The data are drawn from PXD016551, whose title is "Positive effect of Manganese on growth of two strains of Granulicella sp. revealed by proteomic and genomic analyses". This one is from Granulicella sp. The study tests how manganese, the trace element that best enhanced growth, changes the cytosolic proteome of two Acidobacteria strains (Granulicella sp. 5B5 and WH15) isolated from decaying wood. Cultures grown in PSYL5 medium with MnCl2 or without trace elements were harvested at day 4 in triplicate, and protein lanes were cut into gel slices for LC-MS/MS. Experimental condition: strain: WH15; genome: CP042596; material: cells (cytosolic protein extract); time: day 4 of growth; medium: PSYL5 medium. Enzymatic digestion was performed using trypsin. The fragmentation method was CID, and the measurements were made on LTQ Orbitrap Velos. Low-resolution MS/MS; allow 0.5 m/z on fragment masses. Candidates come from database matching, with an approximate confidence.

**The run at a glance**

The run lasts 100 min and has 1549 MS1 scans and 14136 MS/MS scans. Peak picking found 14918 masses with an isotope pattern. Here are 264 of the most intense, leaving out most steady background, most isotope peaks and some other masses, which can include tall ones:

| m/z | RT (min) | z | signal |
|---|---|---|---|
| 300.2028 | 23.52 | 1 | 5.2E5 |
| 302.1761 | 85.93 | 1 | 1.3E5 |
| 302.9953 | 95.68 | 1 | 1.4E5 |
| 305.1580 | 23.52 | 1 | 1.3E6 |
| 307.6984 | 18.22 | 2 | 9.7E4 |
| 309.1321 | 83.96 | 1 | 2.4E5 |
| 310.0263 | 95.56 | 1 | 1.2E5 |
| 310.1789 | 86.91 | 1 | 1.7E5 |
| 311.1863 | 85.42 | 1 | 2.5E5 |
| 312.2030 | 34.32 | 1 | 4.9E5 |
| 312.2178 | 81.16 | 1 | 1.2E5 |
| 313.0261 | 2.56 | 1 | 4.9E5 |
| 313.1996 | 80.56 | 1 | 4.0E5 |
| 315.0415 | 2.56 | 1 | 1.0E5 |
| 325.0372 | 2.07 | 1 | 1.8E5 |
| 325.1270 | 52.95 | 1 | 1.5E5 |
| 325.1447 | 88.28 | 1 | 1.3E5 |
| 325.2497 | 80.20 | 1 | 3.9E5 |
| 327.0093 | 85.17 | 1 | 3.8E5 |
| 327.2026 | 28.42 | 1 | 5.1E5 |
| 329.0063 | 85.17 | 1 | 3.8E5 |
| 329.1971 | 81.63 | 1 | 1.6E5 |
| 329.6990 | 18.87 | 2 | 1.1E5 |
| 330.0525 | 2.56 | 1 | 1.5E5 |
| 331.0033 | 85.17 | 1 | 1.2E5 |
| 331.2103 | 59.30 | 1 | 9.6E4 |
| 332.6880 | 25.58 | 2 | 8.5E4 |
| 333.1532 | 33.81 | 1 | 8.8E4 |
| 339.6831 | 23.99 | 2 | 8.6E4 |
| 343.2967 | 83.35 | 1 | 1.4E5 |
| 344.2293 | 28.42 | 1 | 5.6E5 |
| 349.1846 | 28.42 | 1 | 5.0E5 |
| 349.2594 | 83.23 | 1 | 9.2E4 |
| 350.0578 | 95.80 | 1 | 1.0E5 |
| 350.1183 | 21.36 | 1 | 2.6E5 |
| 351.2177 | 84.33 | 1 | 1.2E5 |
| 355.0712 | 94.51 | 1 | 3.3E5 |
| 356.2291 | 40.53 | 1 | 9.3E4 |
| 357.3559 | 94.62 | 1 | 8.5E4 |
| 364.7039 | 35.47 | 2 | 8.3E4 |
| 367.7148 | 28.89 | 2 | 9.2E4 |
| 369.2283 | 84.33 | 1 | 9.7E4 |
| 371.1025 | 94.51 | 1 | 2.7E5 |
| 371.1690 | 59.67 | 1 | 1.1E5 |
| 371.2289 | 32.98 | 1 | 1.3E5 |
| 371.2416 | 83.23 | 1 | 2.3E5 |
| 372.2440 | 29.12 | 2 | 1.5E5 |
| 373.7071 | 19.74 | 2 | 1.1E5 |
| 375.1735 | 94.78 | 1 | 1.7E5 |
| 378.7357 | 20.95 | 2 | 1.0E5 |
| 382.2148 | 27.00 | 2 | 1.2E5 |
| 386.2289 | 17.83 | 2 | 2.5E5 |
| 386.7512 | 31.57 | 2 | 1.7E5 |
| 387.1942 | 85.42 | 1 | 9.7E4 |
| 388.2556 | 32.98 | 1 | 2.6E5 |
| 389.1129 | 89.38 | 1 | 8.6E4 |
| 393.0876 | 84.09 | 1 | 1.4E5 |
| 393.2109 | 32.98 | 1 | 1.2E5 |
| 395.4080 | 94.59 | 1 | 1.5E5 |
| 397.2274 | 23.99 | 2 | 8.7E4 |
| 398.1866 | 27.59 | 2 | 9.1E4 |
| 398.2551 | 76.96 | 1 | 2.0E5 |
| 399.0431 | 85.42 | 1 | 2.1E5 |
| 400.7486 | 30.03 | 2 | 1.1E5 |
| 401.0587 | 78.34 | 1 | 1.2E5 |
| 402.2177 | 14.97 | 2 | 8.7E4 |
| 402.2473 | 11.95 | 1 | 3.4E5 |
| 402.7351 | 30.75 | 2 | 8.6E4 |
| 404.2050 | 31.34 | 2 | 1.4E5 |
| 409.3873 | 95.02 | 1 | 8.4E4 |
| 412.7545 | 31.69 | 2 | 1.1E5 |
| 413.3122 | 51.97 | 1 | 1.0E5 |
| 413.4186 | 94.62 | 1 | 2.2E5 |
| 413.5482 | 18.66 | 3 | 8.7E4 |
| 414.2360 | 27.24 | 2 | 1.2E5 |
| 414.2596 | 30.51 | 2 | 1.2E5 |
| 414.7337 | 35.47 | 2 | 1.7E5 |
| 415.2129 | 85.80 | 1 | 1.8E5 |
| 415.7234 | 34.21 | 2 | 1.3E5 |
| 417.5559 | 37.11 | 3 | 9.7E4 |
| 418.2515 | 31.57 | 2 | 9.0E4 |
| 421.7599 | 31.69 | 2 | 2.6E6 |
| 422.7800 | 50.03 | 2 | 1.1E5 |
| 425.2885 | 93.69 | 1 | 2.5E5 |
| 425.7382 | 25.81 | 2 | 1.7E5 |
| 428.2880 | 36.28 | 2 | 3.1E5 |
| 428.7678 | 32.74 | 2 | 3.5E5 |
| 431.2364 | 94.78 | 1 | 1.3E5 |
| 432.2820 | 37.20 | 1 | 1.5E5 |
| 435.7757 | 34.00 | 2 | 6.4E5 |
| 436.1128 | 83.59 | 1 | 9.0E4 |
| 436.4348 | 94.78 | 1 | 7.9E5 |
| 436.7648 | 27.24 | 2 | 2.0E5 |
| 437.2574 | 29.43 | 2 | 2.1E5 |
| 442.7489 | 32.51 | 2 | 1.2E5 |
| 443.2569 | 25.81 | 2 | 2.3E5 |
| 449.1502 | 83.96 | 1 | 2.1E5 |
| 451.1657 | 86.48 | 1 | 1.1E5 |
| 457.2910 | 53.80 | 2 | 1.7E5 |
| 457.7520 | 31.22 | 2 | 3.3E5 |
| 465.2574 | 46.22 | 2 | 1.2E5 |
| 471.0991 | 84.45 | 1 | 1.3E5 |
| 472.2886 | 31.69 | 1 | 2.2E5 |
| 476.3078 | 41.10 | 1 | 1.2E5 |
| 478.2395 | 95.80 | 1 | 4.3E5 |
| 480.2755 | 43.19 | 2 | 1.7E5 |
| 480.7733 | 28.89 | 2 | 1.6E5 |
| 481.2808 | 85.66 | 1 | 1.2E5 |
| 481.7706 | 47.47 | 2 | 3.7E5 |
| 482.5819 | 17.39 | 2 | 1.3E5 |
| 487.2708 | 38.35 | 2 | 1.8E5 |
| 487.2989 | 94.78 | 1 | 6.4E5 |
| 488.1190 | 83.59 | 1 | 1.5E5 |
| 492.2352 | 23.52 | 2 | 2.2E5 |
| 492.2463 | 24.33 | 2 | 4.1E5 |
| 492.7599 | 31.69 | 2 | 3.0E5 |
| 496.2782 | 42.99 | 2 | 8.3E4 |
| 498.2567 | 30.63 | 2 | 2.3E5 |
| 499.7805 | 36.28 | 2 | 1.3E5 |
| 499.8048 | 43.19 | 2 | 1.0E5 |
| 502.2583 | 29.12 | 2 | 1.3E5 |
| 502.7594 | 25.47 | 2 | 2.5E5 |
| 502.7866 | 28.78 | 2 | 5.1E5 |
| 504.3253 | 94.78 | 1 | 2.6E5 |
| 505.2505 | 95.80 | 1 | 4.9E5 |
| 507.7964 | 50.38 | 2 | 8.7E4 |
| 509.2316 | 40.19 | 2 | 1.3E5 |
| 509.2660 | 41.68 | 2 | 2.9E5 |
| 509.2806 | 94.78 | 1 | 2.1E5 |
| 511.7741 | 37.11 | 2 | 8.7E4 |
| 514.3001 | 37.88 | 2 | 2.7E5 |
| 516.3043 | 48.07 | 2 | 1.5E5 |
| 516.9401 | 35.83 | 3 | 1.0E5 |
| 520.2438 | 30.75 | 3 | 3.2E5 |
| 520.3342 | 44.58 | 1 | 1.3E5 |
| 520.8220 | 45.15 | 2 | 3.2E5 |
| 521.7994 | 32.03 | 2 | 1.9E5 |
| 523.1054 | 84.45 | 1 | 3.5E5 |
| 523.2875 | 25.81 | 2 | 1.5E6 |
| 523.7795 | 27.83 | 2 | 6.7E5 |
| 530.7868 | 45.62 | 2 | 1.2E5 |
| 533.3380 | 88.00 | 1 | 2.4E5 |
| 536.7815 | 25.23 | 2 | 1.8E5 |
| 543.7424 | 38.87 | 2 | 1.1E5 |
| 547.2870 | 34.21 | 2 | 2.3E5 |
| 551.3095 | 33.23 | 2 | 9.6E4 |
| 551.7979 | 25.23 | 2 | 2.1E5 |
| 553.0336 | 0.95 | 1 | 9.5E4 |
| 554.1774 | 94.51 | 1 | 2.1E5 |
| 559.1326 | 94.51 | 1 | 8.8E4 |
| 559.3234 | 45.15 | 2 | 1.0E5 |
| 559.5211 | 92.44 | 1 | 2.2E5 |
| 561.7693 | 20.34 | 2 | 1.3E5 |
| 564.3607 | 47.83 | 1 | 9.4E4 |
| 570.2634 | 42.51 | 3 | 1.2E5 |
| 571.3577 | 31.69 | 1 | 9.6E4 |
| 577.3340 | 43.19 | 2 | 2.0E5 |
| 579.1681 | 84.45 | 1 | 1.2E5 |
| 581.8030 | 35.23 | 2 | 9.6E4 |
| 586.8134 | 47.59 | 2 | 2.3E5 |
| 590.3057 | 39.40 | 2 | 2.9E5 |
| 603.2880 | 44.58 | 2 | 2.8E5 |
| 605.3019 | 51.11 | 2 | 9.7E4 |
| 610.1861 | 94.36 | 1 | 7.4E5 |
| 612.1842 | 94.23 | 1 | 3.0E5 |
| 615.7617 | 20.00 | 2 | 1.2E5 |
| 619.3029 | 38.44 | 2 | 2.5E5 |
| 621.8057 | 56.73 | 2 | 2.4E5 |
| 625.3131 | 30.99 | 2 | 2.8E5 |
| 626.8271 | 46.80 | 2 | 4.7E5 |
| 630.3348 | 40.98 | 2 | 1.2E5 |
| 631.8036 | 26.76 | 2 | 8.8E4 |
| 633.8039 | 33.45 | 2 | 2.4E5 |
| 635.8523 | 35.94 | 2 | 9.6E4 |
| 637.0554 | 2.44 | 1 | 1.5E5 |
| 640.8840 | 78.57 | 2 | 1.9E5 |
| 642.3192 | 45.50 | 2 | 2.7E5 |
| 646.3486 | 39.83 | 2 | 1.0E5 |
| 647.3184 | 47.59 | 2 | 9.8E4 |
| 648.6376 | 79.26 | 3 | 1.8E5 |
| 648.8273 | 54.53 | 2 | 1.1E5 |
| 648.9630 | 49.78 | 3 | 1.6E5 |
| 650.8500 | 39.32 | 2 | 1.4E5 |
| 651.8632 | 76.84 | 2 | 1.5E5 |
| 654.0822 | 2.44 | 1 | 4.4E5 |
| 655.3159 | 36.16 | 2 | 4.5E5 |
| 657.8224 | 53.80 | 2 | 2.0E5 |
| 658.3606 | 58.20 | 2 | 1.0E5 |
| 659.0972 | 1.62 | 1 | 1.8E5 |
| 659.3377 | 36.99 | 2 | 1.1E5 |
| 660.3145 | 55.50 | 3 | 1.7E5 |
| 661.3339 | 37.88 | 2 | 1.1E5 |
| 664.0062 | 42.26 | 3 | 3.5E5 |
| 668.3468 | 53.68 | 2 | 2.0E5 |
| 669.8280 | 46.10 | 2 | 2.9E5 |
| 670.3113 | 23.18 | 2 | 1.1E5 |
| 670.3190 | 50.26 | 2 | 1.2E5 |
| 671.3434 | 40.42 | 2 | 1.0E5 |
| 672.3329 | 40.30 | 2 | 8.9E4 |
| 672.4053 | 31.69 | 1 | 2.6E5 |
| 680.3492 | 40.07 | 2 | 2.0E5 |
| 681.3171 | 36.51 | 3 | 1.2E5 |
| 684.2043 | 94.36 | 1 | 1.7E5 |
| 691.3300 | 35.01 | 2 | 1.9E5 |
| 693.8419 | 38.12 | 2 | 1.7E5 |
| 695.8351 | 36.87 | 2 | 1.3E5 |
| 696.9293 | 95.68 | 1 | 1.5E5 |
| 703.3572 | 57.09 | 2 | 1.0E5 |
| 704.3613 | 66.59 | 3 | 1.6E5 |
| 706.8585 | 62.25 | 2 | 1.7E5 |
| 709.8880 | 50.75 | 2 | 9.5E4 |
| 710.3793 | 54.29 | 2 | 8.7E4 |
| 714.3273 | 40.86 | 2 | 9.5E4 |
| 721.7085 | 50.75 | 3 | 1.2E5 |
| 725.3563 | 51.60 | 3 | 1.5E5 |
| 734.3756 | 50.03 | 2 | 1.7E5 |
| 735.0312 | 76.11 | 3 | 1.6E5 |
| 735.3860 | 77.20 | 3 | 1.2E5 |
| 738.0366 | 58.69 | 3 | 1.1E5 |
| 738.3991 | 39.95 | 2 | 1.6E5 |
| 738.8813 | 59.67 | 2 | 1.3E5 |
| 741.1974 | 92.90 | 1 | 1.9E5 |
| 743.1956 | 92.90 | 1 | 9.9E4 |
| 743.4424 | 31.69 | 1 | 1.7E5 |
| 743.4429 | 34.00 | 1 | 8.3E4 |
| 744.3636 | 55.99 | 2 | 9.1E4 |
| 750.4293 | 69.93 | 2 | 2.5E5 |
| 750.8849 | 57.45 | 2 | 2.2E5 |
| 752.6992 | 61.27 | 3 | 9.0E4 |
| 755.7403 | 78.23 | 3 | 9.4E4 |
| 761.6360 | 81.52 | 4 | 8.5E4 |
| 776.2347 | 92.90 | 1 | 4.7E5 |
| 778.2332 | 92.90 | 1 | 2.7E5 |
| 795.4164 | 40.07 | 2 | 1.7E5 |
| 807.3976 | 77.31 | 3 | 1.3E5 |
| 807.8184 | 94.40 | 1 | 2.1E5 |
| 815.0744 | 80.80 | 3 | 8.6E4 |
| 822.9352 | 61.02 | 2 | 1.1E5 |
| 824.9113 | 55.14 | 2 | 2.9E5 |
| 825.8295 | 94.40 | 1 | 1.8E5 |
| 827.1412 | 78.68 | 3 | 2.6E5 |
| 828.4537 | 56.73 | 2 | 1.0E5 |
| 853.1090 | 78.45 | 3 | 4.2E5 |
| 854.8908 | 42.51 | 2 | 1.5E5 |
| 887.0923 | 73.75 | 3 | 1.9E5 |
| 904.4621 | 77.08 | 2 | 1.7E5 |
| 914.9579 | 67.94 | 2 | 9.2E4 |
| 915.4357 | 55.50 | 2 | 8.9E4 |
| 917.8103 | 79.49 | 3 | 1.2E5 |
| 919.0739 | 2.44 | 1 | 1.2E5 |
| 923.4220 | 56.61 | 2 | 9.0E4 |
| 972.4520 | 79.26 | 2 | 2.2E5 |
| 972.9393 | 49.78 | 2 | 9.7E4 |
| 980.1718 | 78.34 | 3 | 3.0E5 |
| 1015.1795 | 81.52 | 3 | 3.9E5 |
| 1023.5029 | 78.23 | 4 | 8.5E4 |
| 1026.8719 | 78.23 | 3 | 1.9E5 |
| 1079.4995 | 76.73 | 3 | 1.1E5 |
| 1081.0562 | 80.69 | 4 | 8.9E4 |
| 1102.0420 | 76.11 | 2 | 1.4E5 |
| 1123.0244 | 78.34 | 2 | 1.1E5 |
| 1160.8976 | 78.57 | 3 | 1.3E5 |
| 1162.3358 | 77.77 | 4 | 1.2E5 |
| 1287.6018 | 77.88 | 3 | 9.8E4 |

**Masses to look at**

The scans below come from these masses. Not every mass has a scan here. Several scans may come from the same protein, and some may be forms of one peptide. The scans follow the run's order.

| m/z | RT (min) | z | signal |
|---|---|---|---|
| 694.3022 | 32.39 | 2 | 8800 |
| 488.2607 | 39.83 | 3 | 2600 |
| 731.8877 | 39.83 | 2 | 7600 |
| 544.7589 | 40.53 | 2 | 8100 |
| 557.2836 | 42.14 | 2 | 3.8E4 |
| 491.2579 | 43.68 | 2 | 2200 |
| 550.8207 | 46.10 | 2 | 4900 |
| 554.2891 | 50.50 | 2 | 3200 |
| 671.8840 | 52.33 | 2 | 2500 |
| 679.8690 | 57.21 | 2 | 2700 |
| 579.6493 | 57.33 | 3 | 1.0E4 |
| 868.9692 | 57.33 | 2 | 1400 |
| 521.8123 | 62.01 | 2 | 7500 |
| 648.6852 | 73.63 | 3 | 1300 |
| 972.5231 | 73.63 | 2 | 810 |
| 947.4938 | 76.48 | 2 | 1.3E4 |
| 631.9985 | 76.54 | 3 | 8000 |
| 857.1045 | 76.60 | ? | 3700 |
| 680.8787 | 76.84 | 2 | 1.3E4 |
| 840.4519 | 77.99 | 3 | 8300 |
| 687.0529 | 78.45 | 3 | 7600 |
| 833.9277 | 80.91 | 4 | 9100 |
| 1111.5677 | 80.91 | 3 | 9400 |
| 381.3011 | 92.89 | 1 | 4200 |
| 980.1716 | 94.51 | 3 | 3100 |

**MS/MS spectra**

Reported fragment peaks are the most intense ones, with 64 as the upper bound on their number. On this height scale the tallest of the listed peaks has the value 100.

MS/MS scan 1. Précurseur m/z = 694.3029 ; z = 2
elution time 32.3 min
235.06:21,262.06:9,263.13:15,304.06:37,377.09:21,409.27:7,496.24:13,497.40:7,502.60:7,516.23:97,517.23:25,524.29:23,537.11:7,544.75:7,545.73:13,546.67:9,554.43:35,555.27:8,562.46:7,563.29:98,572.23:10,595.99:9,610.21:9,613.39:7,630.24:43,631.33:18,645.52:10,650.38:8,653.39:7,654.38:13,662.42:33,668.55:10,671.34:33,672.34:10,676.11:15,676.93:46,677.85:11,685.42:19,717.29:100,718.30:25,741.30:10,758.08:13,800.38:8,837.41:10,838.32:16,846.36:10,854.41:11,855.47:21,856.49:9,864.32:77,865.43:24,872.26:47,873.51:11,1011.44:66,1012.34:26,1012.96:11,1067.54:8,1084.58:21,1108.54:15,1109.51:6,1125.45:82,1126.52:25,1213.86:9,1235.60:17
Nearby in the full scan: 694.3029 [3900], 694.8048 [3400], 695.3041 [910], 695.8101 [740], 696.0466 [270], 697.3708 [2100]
Sequence: YVNFM(ox)SNPDER - firm
Peak labels: 304.06 = y2, 516.23 = y4, 630.24 = y5, 717.29 = y6, 864.32 = y7, 1011.44 = y8, 1125.45 = y9, 563.29 = y9^2, 263.13 = b2, 377.09 = b3, 524.29 = b4, 671.34 = b5, 872.26 = b7, 846.36 = y7-H2O, 653.39 = b5-H2O, 741.30 = b6-NH3, 854.41 = b7-H2O, 235.06 = a2, 496.24 = a4, 685.42 = p-H2O^2, 517.23 = y4+i, 631.33 = y5+i, 672.34 = b5+i, 718.30 = y6+i, 865.43 = y7+i, 1012.34 = y8+i, 1126.52 = y9+i

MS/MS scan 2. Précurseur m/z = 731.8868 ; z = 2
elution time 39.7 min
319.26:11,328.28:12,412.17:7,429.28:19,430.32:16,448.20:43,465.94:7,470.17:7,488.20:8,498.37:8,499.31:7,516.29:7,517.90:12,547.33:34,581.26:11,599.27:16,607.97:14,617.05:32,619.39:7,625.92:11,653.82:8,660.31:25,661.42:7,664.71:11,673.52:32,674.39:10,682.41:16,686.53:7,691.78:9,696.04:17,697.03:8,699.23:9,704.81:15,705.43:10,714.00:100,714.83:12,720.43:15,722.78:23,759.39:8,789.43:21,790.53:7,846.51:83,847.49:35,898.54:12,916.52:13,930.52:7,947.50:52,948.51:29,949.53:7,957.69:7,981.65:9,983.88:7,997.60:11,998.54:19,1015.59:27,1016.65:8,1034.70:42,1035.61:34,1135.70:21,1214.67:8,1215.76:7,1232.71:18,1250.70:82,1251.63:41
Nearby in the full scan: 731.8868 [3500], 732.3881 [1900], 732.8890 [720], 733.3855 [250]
Sequence: VLDTSTGEIVETAK - firm
Peak labels: 319.26 = y3, 448.20 = y4, 547.33 = y5, 660.31 = y6, 789.43 = y7, 846.51 = y8, 947.50 = y9, 1034.70 = y10, 517.90 = y10^2, 1135.70 = y11, 1250.70 = y12, 625.92 = y12^2, 682.41 = y13^2, 328.28 = b3, 429.28 = b4, 516.29 = b5, 916.52 = b9, 1015.59 = b10, 930.52 = y9-NH3, 498.37 = b5-H2O, 599.27 = b6-H2O, 898.54 = b9-H2O, 997.60 = b10-H2O, 722.78 = p-H2O^2, 661.42 = y6+i, 790.53 = y7+i, 847.49 = y8+i, 948.51 = y9+i, 1016.65 = b10+i, 1035.61 = y10+i, 1251.63 = y12+i

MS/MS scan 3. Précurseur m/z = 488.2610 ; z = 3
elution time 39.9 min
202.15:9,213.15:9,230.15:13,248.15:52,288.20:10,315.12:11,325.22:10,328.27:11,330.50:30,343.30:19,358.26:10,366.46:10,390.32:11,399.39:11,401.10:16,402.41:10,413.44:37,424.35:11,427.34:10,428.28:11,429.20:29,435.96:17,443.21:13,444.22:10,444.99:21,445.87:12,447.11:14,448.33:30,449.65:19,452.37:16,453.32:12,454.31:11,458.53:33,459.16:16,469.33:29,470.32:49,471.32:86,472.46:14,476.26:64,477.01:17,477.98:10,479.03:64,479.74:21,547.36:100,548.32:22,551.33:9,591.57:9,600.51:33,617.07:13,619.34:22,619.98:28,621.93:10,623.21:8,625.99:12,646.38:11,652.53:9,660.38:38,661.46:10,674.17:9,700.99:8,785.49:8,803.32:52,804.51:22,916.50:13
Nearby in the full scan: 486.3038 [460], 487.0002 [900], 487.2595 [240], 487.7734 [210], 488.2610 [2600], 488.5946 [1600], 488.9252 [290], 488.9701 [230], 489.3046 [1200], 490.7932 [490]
Same neutral mass as scan 2, in a different charge state and at about the same time. The peaks in common include that scan's b3, b4, b9, y4, y5, y6 and y12^2.
Sequence: VLDTSTGEIVETAK - firm
Peak labels: 448.33 = y4, 547.36 = y5, 660.38 = y6, 625.99 = y12^2, 213.15 = b2, 328.27 = b3, 429.20 = b4, 803.32 = b8, 402.41 = b8^2, 916.50 = b9, 458.53 = b9^2, 623.21 = b12^2, 548.32 = y5+i, 661.46 = y6+i, 804.51 = b8+i

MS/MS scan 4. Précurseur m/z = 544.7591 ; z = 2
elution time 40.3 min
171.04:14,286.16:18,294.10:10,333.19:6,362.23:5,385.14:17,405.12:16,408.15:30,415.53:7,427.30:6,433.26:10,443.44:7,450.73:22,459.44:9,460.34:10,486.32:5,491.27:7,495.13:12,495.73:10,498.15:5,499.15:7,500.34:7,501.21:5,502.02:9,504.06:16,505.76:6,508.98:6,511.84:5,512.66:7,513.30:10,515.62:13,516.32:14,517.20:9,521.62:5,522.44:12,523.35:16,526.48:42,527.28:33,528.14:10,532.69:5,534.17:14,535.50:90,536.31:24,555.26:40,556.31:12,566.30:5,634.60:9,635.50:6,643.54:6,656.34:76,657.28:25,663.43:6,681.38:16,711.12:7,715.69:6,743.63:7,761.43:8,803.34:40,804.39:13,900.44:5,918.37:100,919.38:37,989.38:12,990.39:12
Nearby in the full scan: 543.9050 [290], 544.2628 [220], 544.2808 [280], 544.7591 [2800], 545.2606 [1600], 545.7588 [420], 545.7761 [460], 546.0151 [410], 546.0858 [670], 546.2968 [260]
Sequence: VADFTFNM(ox)K - firm
Peak labels: 294.10 = y2, 408.15 = y3, 555.26 = y4, 656.34 = y5, 803.34 = y6, 918.37 = y7, 989.38 = y8, 495.13 = y8^2, 171.04 = b2, 286.16 = b3, 433.26 = b4, 534.17 = b5, 681.38 = b6, 900.44 = y7-H2O, 663.43 = b6-H2O, 535.50 = p-H2O^2, 556.31 = y4+i, 657.28 = y5+i, 804.39 = y6+i, 919.38 = y7+i

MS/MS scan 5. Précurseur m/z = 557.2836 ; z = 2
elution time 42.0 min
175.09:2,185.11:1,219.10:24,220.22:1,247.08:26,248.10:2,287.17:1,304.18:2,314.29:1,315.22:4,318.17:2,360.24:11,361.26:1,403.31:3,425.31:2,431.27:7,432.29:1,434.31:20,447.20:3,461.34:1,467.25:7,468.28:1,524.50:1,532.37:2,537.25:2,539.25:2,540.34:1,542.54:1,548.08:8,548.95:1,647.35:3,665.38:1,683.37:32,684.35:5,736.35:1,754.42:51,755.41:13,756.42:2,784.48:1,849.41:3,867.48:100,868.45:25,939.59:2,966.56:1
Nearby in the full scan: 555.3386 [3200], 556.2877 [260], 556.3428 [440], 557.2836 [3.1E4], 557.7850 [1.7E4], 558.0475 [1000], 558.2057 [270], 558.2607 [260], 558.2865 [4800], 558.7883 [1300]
Sequence: FVIAESYER - firm
Peak labels: 175.09 = y1, 304.18 = y2, 467.25 = y3, 683.37 = y5, 754.42 = y6, 867.48 = y7, 434.31 = y7^2, 247.08 = b2, 360.24 = b3, 431.27 = b4, 647.35 = b6, 849.41 = y7-H2O, 219.10 = a2, 403.31 = a4, 361.26 = b3+i, 432.29 = b4+i, 468.28 = y3+i, 684.35 = y5+i, 755.41 = y6+i, 868.45 = y7+i

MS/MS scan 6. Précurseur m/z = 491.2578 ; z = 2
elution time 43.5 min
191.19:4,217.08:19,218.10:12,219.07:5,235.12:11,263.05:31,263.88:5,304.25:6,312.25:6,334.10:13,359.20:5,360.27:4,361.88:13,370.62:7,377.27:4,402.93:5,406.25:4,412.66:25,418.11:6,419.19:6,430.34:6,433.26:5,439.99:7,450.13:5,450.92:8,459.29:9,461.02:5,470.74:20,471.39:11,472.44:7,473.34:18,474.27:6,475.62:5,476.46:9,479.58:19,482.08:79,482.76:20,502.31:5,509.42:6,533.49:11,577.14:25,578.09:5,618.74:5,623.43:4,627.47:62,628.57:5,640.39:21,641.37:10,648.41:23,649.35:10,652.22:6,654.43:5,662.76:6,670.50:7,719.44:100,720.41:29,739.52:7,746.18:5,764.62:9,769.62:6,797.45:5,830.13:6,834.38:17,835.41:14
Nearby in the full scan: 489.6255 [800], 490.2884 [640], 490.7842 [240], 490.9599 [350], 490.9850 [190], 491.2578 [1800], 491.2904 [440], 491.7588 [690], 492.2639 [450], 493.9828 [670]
Sequence: FDAAM(ox)VLAK - firm
Peak labels: 218.10 = y2, 430.34 = y4, 648.41 = y6, 719.44 = y7, 834.38 = y8, 263.05 = b2, 334.10 = b3, 835.41 = b8, 235.12 = a2, 482.08 = p-H2O^2, 649.35 = y6+i, 720.41 = y7+i

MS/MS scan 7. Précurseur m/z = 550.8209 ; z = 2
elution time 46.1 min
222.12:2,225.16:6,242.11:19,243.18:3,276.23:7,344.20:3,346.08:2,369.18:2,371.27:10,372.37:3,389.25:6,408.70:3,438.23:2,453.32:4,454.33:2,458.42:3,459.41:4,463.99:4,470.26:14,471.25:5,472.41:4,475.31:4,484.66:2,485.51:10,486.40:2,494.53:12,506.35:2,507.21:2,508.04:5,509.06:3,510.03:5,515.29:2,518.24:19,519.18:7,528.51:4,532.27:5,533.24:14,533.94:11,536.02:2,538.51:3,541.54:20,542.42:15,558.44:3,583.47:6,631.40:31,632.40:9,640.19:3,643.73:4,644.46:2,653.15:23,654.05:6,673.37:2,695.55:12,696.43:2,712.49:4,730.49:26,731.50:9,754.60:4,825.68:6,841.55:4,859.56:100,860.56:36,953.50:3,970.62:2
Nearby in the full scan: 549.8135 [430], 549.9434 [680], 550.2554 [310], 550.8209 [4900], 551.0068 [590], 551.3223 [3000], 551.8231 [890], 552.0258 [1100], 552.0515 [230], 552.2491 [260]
Sequence: LQEVIELTR - firm
Peak labels: 276.23 = y2, 389.25 = y3, 518.24 = y4, 631.40 = y5, 730.49 = y6, 859.56 = y7, 494.53 = y8^2, 242.11 = b2, 371.27 = b3, 470.26 = b4, 583.47 = b5, 841.55 = y7-H2O, 970.62 = y8-NH3, 485.51 = y8-H2O^2, 225.16 = b2-NH3, 453.32 = b4-NH3, 372.37 = b3+i, 471.25 = b4+i, 519.18 = y4+i, 632.40 = y5+i, 731.50 = y6+i, 860.56 = y7+i

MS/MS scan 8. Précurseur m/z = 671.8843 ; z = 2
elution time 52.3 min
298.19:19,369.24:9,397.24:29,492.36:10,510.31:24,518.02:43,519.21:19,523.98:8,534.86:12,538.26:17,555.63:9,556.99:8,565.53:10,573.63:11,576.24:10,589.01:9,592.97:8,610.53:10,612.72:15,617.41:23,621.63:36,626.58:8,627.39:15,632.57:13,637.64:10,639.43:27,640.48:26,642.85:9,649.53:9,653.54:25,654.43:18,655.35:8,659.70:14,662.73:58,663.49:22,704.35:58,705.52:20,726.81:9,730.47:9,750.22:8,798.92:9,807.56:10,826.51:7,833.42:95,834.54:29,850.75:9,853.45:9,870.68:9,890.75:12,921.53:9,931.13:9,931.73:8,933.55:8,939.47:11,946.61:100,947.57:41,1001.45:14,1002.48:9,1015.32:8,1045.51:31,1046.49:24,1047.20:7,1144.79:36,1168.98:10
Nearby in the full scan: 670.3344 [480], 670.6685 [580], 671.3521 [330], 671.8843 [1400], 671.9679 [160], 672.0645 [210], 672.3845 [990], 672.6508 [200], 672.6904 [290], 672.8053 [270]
Sequence: TPVVLESVTIER - firm
Peak labels: 518.02 = y4, 617.41 = y5, 704.35 = y6, 833.42 = y7, 946.61 = y8, 1045.51 = y9, 1144.79 = y10, 621.63 = y11^2, 298.19 = b3, 397.24 = b4, 510.31 = b5, 639.43 = b6, 492.36 = b5-H2O, 807.56 = b8-H2O, 369.24 = a4, 662.73 = p-H2O^2, 519.21 = y4+i, 705.52 = y6+i, 834.54 = y7+i, 947.57 = y8+i, 1046.49 = y9+i

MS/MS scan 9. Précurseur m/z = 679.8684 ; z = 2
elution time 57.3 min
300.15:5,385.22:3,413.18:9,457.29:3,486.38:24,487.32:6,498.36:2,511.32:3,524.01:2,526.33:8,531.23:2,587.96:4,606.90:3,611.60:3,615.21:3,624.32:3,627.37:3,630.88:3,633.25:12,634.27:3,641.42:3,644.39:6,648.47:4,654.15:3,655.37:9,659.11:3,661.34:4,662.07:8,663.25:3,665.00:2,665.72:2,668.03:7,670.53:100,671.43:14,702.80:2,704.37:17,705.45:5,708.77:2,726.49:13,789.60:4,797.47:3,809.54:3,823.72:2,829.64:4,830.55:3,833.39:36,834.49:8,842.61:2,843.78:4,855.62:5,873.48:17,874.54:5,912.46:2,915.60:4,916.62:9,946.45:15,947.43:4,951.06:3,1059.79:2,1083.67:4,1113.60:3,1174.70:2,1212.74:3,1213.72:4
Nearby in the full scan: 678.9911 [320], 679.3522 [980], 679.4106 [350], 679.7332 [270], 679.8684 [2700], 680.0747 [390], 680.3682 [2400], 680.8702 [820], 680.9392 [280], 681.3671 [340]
Sequence: ALDLLQ(deam)AM(ox)PIEK - firm
Peak labels: 486.38 = y4, 633.25 = y5, 704.37 = y6, 833.39 = y7, 946.45 = y8, 1174.70 = y10, 644.39 = y11^2, 300.15 = b3, 413.18 = b4, 526.33 = b5, 655.37 = b6, 726.49 = b7, 873.48 = b8, 1083.67 = b10, 1212.74 = b11, 385.22 = a4, 498.36 = a5, 627.37 = a6, 670.53 = p-H2O^2, 487.32 = y4+i, 634.27 = y5+i, 705.45 = y6+i, 834.49 = y7+i, 874.54 = b8+i, 947.43 = y8+i

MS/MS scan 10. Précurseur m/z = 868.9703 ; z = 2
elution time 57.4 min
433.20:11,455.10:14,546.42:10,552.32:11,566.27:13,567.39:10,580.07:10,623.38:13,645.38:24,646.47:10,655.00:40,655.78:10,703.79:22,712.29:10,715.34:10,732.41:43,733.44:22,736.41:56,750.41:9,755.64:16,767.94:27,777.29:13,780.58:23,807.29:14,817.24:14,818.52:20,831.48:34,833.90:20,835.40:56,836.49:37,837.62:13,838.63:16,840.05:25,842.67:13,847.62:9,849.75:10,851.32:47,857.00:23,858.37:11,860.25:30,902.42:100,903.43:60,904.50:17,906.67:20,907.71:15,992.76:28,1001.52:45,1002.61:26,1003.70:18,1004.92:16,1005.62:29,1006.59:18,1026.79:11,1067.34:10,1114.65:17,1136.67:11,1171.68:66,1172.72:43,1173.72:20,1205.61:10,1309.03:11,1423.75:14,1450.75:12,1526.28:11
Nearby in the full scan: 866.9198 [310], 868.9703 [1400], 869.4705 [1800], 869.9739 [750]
Sequence: AIEDHGLVAVSVLSGNR - firm
Peak labels: 433.20 = y4, 546.42 = y5, 645.38 = y6, 732.41 = y7, 831.48 = y8, 902.42 = y9, 1001.52 = y10, 1114.65 = y11, 1171.68 = y12, 655.00 = y13^2, 1423.75 = y14, 566.27 = b5, 623.38 = b6, 736.41 = b7, 835.40 = b8, 1005.62 = b10, 715.34 = y7-NH3, 860.25 = p-H2O^2, 646.47 = y6+i, 733.44 = y7+i, 836.49 = b8+i, 903.43 = y9+i, 1002.61 = y10+i, 1006.59 = b10+i, 1172.72 = y12+i

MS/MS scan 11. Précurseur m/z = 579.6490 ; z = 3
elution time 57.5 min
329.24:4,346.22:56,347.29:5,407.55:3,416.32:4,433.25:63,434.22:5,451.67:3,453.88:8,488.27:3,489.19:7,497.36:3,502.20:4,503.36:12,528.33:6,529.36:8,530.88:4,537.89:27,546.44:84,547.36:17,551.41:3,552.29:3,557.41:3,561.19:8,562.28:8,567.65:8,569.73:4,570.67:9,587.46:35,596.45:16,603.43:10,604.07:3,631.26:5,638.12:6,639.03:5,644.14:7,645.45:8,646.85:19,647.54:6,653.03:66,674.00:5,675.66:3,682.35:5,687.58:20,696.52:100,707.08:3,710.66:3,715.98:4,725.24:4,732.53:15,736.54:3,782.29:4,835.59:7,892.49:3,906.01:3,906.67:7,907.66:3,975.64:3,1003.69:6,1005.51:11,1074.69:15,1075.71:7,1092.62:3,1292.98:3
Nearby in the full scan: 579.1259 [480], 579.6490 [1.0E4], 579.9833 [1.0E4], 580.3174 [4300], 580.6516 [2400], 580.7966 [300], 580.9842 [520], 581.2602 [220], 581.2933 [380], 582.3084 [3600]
The same neutral mass as scan 10, in a different charge state and at about the same time. Recurring here: that scan's b7, b8, b10, y4, y5, y6 and y7.
Sequence: AIEDHGLVAVSVLSGNR - firm
Peak labels: 346.22 = y3, 433.25 = y4, 546.44 = y5, 645.45 = y6, 732.53 = y7, 736.54 = b7, 835.59 = b8, 906.67 = b9, 453.88 = b9^2, 1005.51 = b10, 503.36 = b10^2, 1092.62 = b11, 596.45 = b12^2, 653.03 = b13^2, 696.52 = b14^2, 329.24 = y3-NH3, 528.33 = y5-H2O, 529.36 = y5-NH3, 1074.69 = b11-H2O, 537.89 = b11-H2O^2, 587.46 = b12-H2O^2, 687.58 = b14-H2O^2, 434.22 = y4+i, 547.36 = y5+i, 907.66 = b9+i, 1075.71 = b11-H2O+i

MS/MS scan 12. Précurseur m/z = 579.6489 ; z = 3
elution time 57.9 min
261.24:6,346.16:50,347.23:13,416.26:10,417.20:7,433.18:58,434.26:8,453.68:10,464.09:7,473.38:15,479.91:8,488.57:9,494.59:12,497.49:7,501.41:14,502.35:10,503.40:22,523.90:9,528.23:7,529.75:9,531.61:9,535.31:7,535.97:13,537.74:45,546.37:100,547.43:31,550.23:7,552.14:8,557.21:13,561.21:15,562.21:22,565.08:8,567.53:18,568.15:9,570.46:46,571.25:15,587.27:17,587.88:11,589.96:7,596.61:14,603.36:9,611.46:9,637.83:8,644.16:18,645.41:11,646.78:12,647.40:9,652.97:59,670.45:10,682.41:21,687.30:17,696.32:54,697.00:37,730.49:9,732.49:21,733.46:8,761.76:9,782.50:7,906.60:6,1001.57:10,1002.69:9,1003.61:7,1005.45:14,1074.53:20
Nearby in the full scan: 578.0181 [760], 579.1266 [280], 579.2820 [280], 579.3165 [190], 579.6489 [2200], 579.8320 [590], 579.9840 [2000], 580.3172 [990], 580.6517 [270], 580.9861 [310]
Same precursor as scan 11 and at about the same time. The peaks in common include scan 11's b12^2, b13^2, b14^2, y3, y4, y5, y6 and y7.
Sequence: AIEDHGLVAVSVLSGNR - good
Peak labels: 346.16 = y3, 433.18 = y4, 546.37 = y5, 645.41 = y6, 732.49 = y7, 1001.57 = y10, 501.41 = y10^2, 906.60 = b9, 453.68 = b9^2, 1005.45 = b10, 503.40 = b10^2, 596.61 = b12^2, 652.97 = b13^2, 696.32 = b14^2, 528.23 = y5-H2O, 1074.53 = b11-H2O, 537.74 = b11-H2O^2, 587.27 = b12-H2O^2, 416.26 = y8^2 or y4-NH3, 434.26 = y4+i, 547.43 = y5+i, 733.46 = y7+i

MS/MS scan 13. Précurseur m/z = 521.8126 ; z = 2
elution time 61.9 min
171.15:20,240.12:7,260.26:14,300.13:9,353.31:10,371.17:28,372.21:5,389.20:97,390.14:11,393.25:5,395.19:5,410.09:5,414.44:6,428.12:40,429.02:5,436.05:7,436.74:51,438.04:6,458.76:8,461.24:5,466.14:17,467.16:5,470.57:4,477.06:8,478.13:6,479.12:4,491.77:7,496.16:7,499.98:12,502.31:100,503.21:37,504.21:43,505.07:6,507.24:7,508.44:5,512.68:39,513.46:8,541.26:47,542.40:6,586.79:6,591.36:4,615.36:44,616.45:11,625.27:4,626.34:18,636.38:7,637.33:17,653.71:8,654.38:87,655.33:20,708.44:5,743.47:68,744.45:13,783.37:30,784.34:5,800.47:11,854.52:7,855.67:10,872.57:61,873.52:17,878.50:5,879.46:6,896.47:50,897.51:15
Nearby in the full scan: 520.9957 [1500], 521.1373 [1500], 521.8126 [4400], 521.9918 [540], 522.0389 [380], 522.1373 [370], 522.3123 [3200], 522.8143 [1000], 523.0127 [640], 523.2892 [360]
Sequence: GLEQIIEIK - firm
Peak labels: 260.26 = y2, 389.20 = y3, 502.31 = y4, 615.36 = y5, 743.47 = y6, 872.57 = y7, 436.74 = y7^2, 171.15 = b2, 300.13 = b3, 428.12 = b4, 541.26 = b5, 654.38 = b6, 783.37 = b7, 896.47 = b8, 371.17 = y3-H2O, 854.52 = y7-H2O, 410.09 = b4-H2O, 636.38 = b6-H2O, 637.33 = b6-NH3, 878.50 = b8-H2O, 879.46 = b8-NH3, 626.34 = a6, 512.68 = p-H2O^2, 390.14 = y3+i, 429.02 = b4+i, 503.21 = y4+i, 542.40 = b5+i, 616.45 = y5+i, 655.33 = b6+i, 744.45 = y6+i, 784.34 = b7+i, 873.52 = y7+i, 897.51 = b8+i

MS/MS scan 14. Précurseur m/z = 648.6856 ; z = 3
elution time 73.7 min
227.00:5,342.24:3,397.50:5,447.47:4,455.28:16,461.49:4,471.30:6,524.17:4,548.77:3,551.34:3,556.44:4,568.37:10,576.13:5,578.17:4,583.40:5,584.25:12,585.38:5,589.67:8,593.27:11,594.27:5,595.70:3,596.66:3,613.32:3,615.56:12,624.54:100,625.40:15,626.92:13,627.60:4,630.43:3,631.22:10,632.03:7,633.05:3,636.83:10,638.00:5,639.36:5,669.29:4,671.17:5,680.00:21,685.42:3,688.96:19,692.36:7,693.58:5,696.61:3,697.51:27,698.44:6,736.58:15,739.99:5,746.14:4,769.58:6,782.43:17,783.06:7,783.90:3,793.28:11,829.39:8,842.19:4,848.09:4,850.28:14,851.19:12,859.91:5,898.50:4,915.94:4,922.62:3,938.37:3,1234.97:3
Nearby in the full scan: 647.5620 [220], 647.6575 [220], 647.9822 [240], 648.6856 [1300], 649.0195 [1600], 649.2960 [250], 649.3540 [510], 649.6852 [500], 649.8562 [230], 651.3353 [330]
Sequence: LIDILEPTQQTVDALM(ox)K - firm
Peak labels: 593.27 = y5, 692.36 = y6, 624.54 = y11^2, 688.96 = y12^2, 915.94 = y16^2, 342.24 = b3, 455.28 = b4, 568.37 = b5, 697.51 = b6, 626.92 = b11^2, 769.58 = b14^2, 680.00 = y12-H2O^2, 736.58 = y13-H2O^2, 594.27 = y5+i, 698.44 = b6+i

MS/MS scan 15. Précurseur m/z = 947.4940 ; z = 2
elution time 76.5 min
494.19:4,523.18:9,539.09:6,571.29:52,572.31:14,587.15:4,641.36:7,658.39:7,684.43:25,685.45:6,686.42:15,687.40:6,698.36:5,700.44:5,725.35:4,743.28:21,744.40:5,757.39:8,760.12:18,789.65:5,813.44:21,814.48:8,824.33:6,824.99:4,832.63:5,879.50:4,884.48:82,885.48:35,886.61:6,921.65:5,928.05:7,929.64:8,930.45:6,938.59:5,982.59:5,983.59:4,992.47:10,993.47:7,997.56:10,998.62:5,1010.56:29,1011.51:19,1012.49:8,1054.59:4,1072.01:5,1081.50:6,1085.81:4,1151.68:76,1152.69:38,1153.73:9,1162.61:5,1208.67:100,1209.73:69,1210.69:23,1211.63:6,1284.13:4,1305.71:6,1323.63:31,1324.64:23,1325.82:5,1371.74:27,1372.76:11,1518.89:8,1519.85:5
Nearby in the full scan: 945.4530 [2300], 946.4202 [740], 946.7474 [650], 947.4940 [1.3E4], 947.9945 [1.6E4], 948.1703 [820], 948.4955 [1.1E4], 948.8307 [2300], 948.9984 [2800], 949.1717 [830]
Sequence: FVEFYGPGIAELPLADR - firm
Peak labels: 571.29 = y5, 684.43 = y6, 813.44 = y7, 884.48 = y8, 997.56 = y9, 1054.59 = y10, 1151.68 = y11, 1208.67 = y12, 1371.74 = y13, 1518.89 = y14, 760.12 = y14^2, 523.18 = b4, 743.28 = b6, 1010.56 = b9, 1081.50 = b10, 1323.63 = b12, 725.35 = b6-H2O, 879.50 = b8-H2O, 992.47 = b9-H2O, 1305.71 = b12-H2O, 658.39 = a5, 982.59 = a9, 686.42 = b5 or y13^2, 938.59 = p-H2O^2, 572.31 = y5+i, 685.45 = y6+i, 744.40 = b6+i, 814.48 = y7+i, 885.48 = y8+i, 993.47 = b9-H2O+i, 998.62 = y9+i, 1011.51 = b9+i, 1152.69 = y11+i, 1209.73 = y12+i, 1324.64 = b12+i, 1372.76 = y13+i, 1519.85 = y14+i

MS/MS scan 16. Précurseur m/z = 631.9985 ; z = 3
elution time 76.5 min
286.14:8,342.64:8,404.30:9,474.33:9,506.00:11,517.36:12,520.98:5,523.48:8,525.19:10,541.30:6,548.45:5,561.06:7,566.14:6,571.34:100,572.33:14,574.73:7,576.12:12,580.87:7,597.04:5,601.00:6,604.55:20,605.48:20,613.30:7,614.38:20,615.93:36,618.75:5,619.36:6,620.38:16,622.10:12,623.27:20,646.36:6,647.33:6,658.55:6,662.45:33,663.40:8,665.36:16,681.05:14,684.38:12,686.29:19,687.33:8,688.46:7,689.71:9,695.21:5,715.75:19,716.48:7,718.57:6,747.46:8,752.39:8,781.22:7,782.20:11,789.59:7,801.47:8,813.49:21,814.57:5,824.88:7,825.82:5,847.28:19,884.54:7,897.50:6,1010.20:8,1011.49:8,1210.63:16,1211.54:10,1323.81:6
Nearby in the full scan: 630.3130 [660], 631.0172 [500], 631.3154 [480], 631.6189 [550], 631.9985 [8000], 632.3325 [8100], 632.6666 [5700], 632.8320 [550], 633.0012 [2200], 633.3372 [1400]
The same neutral mass as scan 15, at another charge and at about the same time. Recurring here: that scan's b12, y5, y6, y7 and y8.
Sequence: FVEFYGPGIAELPLADR - firm
Peak labels: 474.33 = y4, 571.34 = y5, 286.14 = y5^2, 684.38 = y6, 813.49 = y7, 884.54 = y8, 897.50 = b8, 506.00 = b9^2, 541.30 = b10^2, 1210.63 = b11, 1323.81 = b12, 662.45 = b12^2, 686.29 = b5 or y13^2, 572.33 = y5+i, 814.57 = y7+i, 1211.54 = b11+i

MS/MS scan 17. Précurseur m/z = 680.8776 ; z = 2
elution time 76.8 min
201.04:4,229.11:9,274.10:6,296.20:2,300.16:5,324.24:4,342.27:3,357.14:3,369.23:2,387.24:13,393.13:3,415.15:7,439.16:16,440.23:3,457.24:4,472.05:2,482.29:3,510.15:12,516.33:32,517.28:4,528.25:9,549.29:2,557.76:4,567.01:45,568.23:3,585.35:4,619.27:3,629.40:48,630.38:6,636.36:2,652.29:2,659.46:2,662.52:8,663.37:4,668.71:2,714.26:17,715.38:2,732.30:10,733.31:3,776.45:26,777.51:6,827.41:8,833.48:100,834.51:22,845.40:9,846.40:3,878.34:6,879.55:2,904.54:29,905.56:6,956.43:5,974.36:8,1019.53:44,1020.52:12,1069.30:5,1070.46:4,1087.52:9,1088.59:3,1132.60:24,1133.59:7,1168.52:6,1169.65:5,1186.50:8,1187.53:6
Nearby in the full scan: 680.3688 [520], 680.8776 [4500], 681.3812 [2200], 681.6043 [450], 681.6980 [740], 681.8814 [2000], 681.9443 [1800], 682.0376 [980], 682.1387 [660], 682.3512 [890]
Sequence: EVIDAGFLELVR - firm
Peak labels: 274.10 = y2, 387.24 = y3, 516.33 = y4, 629.40 = y5, 776.45 = y6, 833.48 = y7, 904.54 = y8, 1019.53 = y9, 1132.60 = y10, 567.01 = y10^2, 229.11 = b2, 342.27 = b3, 457.24 = b4, 528.25 = b5, 585.35 = b6, 732.30 = b7, 845.40 = b8, 974.36 = b9, 1087.52 = b10, 1186.50 = b11, 369.23 = y3-H2O, 324.24 = b3-H2O, 439.16 = b4-H2O, 510.15 = b5-H2O, 714.26 = b7-H2O, 827.41 = b8-H2O, 956.43 = b9-H2O, 1168.52 = b11-H2O, 201.04 = a2, 440.23 = b4-H2O+i, 517.28 = y4+i, 630.38 = y5+i, 715.38 = b7-H2O+i, 733.31 = b7+i, 777.51 = y6+i, 834.51 = y7+i, 846.40 = b8+i, 905.56 = y8+i, 1020.52 = y9+i, 1088.59 = b10+i, 1133.59 = y10+i, 1169.65 = b11-H2O+i, 1187.53 = b11+i

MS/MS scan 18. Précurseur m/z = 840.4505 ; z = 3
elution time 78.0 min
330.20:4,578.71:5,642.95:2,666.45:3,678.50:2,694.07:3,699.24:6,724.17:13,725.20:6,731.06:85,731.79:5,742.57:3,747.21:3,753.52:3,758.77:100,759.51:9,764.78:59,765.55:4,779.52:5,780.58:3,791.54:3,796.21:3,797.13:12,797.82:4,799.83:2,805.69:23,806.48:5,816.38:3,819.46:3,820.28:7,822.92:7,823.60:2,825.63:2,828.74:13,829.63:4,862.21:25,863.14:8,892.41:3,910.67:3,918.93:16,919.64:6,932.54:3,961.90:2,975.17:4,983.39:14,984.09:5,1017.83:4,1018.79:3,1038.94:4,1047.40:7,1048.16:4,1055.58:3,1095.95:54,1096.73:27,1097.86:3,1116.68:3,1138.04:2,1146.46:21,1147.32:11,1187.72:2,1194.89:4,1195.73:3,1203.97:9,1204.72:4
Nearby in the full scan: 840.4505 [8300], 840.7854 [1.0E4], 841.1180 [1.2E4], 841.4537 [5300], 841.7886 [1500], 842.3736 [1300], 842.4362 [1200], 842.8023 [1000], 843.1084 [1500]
Sequence: IDTPQEILYYQHGGILQYVLR - firm
Peak labels: 678.50 = y5, 791.54 = y6, 724.17 = y12^2, 805.69 = y13^2, 862.21 = y14^2, 918.93 = y15^2, 983.39 = y16^2, 1095.95 = y18^2, 731.06 = y18^3, 1146.46 = y19^2, 764.78 = y19^3, 1203.97 = y20^2, 330.20 = b3, 1116.68 = b19^2, 1055.58 = b9-H2O, 758.77 = y19-H2O^3 or y19-NH3^3

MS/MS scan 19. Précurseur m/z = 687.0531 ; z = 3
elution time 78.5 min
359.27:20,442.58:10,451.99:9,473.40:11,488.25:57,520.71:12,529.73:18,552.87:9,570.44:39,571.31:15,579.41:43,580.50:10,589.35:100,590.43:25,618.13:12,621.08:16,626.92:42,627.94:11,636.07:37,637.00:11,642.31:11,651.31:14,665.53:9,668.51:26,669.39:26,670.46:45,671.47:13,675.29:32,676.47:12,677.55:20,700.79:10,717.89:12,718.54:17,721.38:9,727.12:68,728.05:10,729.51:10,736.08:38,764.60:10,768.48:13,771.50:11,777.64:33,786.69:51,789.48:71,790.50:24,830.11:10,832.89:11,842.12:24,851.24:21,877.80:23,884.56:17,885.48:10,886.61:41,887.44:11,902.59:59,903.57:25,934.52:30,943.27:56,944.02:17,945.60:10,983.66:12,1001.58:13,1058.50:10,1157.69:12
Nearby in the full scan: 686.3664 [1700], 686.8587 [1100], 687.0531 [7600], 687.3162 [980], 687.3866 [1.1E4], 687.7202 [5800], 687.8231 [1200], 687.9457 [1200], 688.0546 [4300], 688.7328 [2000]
Sequence: LREGTTATDLVLTVTEALR - firm
Peak labels: 359.27 = y3, 488.25 = y4, 589.35 = y5, 789.48 = y7, 902.59 = y8, 451.99 = y8^2, 1001.58 = y9, 729.51 = b7, 945.60 = b9, 473.40 = b9^2, 1058.50 = b10, 529.73 = b10^2, 1157.69 = b11, 579.41 = b11^2, 636.07 = b12^2, 736.08 = b14^2, 786.69 = b15^2, 851.24 = b16^2, 886.61 = b17^2, 943.27 = b18^2, 771.50 = y7-H2O, 884.56 = y8-H2O, 570.44 = b11-H2O^2, 626.92 = b12-H2O^2, 677.55 = b13-H2O^2, 727.12 = b14-H2O^2, 777.64 = b15-H2O^2, 842.12 = b16-H2O^2, 590.43 = y5+i, 790.50 = y7+i, 885.48 = y8-H2O+i, 903.57 = y8+i

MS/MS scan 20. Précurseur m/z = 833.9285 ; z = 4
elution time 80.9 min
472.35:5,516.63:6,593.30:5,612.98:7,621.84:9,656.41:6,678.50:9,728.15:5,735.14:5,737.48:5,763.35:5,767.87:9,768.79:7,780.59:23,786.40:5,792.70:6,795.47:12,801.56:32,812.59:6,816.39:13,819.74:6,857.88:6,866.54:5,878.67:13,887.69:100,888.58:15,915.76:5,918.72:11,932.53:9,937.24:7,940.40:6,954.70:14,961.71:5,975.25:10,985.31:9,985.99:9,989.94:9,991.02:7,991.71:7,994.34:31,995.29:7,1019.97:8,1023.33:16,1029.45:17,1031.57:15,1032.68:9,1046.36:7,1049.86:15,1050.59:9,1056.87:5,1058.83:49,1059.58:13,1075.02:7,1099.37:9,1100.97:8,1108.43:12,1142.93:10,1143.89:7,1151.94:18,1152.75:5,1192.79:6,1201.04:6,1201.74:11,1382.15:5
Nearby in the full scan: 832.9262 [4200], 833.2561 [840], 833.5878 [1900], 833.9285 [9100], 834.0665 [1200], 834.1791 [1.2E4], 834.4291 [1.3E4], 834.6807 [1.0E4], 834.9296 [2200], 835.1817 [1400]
Sequence: TFIAEELQVSVENVTAFVLGGHGDTM(ox)VPLSR - firm
Peak labels: 472.35 = y4, 593.30 = y11^2, 621.84 = y12^2, 678.50 = y13^2, 801.56 = y15^2, 887.69 = y17^2, 937.24 = y18^2, 994.34 = y19^2, 1058.83 = y20^2, 1108.43 = y21^2, 1151.94 = y22^2, 1201.04 = y23^2, 932.53 = b8, 1031.57 = b9, 780.59 = b14^2, 866.54 = b16^2, 989.94 = b18^2, 878.67 = y17-H2O^2, 786.40 = b7-H2O, 1032.68 = b9+i

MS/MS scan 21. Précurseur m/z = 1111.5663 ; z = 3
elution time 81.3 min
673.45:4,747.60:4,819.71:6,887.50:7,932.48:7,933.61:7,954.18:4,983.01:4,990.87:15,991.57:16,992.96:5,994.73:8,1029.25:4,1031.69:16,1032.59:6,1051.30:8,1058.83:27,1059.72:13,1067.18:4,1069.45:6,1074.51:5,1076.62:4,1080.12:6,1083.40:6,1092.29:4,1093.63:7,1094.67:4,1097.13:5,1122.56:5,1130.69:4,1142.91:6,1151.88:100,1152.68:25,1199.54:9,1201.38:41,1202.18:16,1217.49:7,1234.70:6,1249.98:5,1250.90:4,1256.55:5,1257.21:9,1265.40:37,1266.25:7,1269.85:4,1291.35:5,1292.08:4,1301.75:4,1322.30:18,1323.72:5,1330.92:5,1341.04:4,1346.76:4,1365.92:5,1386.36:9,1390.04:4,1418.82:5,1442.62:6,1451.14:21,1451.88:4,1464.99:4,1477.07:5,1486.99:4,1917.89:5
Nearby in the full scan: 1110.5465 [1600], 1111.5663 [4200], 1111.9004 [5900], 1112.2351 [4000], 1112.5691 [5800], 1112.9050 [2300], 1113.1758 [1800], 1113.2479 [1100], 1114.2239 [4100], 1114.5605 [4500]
Same neutral mass as scan 20, at another charge and at about the same time. Shared peaks include that scan's b8, b9, y17^2, y20^2, y22^2 and y23^2.
Sequence: TFIAEELQVSVENVTAFVLGGHGDTM(ox)VPLSR - good
Peak labels: 991.57 = y9, 887.50 = y17^2, 1058.83 = y20^2, 1151.88 = y22^2, 1201.38 = y23^2, 1265.40 = y24^2, 1386.36 = y26^2, 1451.14 = y27^2, 932.48 = b8, 1031.69 = b9, 1346.76 = b12, 673.45 = b6-H2O, 1199.54 = b11-H2O, 1032.59 = b9+i

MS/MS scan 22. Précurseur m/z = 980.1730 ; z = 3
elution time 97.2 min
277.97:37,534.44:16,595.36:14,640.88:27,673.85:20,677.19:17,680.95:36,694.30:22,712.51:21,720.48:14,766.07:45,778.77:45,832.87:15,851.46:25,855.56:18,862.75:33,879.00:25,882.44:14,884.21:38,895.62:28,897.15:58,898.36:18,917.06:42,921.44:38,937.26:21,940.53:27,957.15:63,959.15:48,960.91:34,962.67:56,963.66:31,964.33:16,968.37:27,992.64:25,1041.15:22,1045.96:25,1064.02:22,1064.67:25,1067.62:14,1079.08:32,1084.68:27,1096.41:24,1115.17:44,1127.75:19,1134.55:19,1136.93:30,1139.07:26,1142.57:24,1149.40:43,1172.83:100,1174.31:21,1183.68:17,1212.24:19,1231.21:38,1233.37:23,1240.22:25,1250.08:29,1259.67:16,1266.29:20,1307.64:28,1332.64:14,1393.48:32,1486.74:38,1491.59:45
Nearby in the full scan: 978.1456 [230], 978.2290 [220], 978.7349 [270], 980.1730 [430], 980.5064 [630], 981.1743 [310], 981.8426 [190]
Sequence: no reliable match

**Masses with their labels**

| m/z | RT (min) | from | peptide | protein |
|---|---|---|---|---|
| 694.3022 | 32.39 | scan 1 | YVNFM(ox)SNPDER | Alpha-amylase family protein (A0A4Q0T4P0) |
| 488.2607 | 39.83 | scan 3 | VLDTSTGEIVETAK | rpsJ |
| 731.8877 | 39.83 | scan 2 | VLDTSTGEIVETAK | rpsJ |
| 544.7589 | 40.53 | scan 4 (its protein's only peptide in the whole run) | VADFTFNM(ox)K | Lipoprotein (A0A4Q0T311) (rests on one peptide) |
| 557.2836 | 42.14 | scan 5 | FVIAESYER | Aconitate hydratase A (A0A4Q0T8Z7) |
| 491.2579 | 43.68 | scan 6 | FDAAM(ox)VLAK | Alpha-amylase family protein (A0A4Q0T4P0) |
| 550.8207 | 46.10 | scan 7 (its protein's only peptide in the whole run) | LQEVIELTR | phosphoserine transaminase (A0A4V1L5G6) (rests on one peptide) |
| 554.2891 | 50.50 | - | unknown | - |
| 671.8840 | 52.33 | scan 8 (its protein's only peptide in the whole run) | TPVVLESVTIER | a variant or close relative of Peptidyl-prolyl cis-trans isomerase (A0A7W8E4S5) (rests on one peptide) |
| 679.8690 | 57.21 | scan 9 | ALDLLQ(deam)AM(ox)PIEK | mdh |
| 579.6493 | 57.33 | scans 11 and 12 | AIEDHGLVAVSVLSGNR | a variant or close relative of Aconitate hydratase A (A0A4Q0T8Z7) |
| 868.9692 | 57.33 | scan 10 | AIEDHGLVAVSVLSGNR | a variant or close relative of Aconitate hydratase A (A0A4Q0T8Z7) |
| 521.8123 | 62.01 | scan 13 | GLEQIIEIK | mdh |
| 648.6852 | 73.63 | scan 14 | LIDILEPTQQTVDALM(ox)K | rpsJ |
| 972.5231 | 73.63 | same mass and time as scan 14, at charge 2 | LIDILEPTQQTVDALM(ox)K | rpsJ |
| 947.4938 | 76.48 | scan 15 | FVEFYGPGIAELPLADR | Aconitate hydratase A (A0A4Q0T8Z7) |
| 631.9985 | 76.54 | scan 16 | FVEFYGPGIAELPLADR | Aconitate hydratase A (A0A4Q0T8Z7) |
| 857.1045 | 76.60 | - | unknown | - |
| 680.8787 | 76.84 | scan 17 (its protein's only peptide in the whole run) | EVIDAGFLELVR | Glucoamylase (A0A7W8E530) (rests on one peptide) |
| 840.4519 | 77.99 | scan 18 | IDTPQEILYYQHGGILQYVLR | Aconitate hydratase A (A0A4Q0T8Z7) |
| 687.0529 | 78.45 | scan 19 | LREGTTATDLVLTVTEALR | Aconitate hydratase A (A0A4Q0T8Z7) |
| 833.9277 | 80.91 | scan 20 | TFIAEELQVSVENVTAFVLGGHGDTM(ox)VPLSR | a variant or close relative of mdh |
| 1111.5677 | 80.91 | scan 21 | TFIAEELQVSVENVTAFVLGGHGDTM(ox)VPLSR | a variant or close relative of mdh |
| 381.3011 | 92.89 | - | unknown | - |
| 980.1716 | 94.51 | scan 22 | unknown | - |

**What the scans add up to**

- Scans 1 and 6: 2 peptides of Alpha-amylase family protein (GRAN_1943, A0A4Q0T4P0, Granulicella sibirica). These scans cover residues 548-556 and 667-677 of its 1241 residues.
- Scans 2, 3 and 14: 2 peptides of Small ribosomal subunit protein uS10 (rpsJ, A0A7W7ZB47, Granulicella aggregans). These scans cover residues 17-30 and 73-89 of its 105 residues.
- Scans 5, 10, 11, 12, 15, 16, 18 and 19: 5 peptides of Aconitate hydratase A (GRAN_1958, A0A4Q0T8Z7, Granulicella sibirica) or of its close relatives.
- Scans 9, 13, 20 and 21: 3 peptides of Malate dehydrogenase (mdh, A0A7W7ZG11, Granulicella aggregans) or of its close relatives.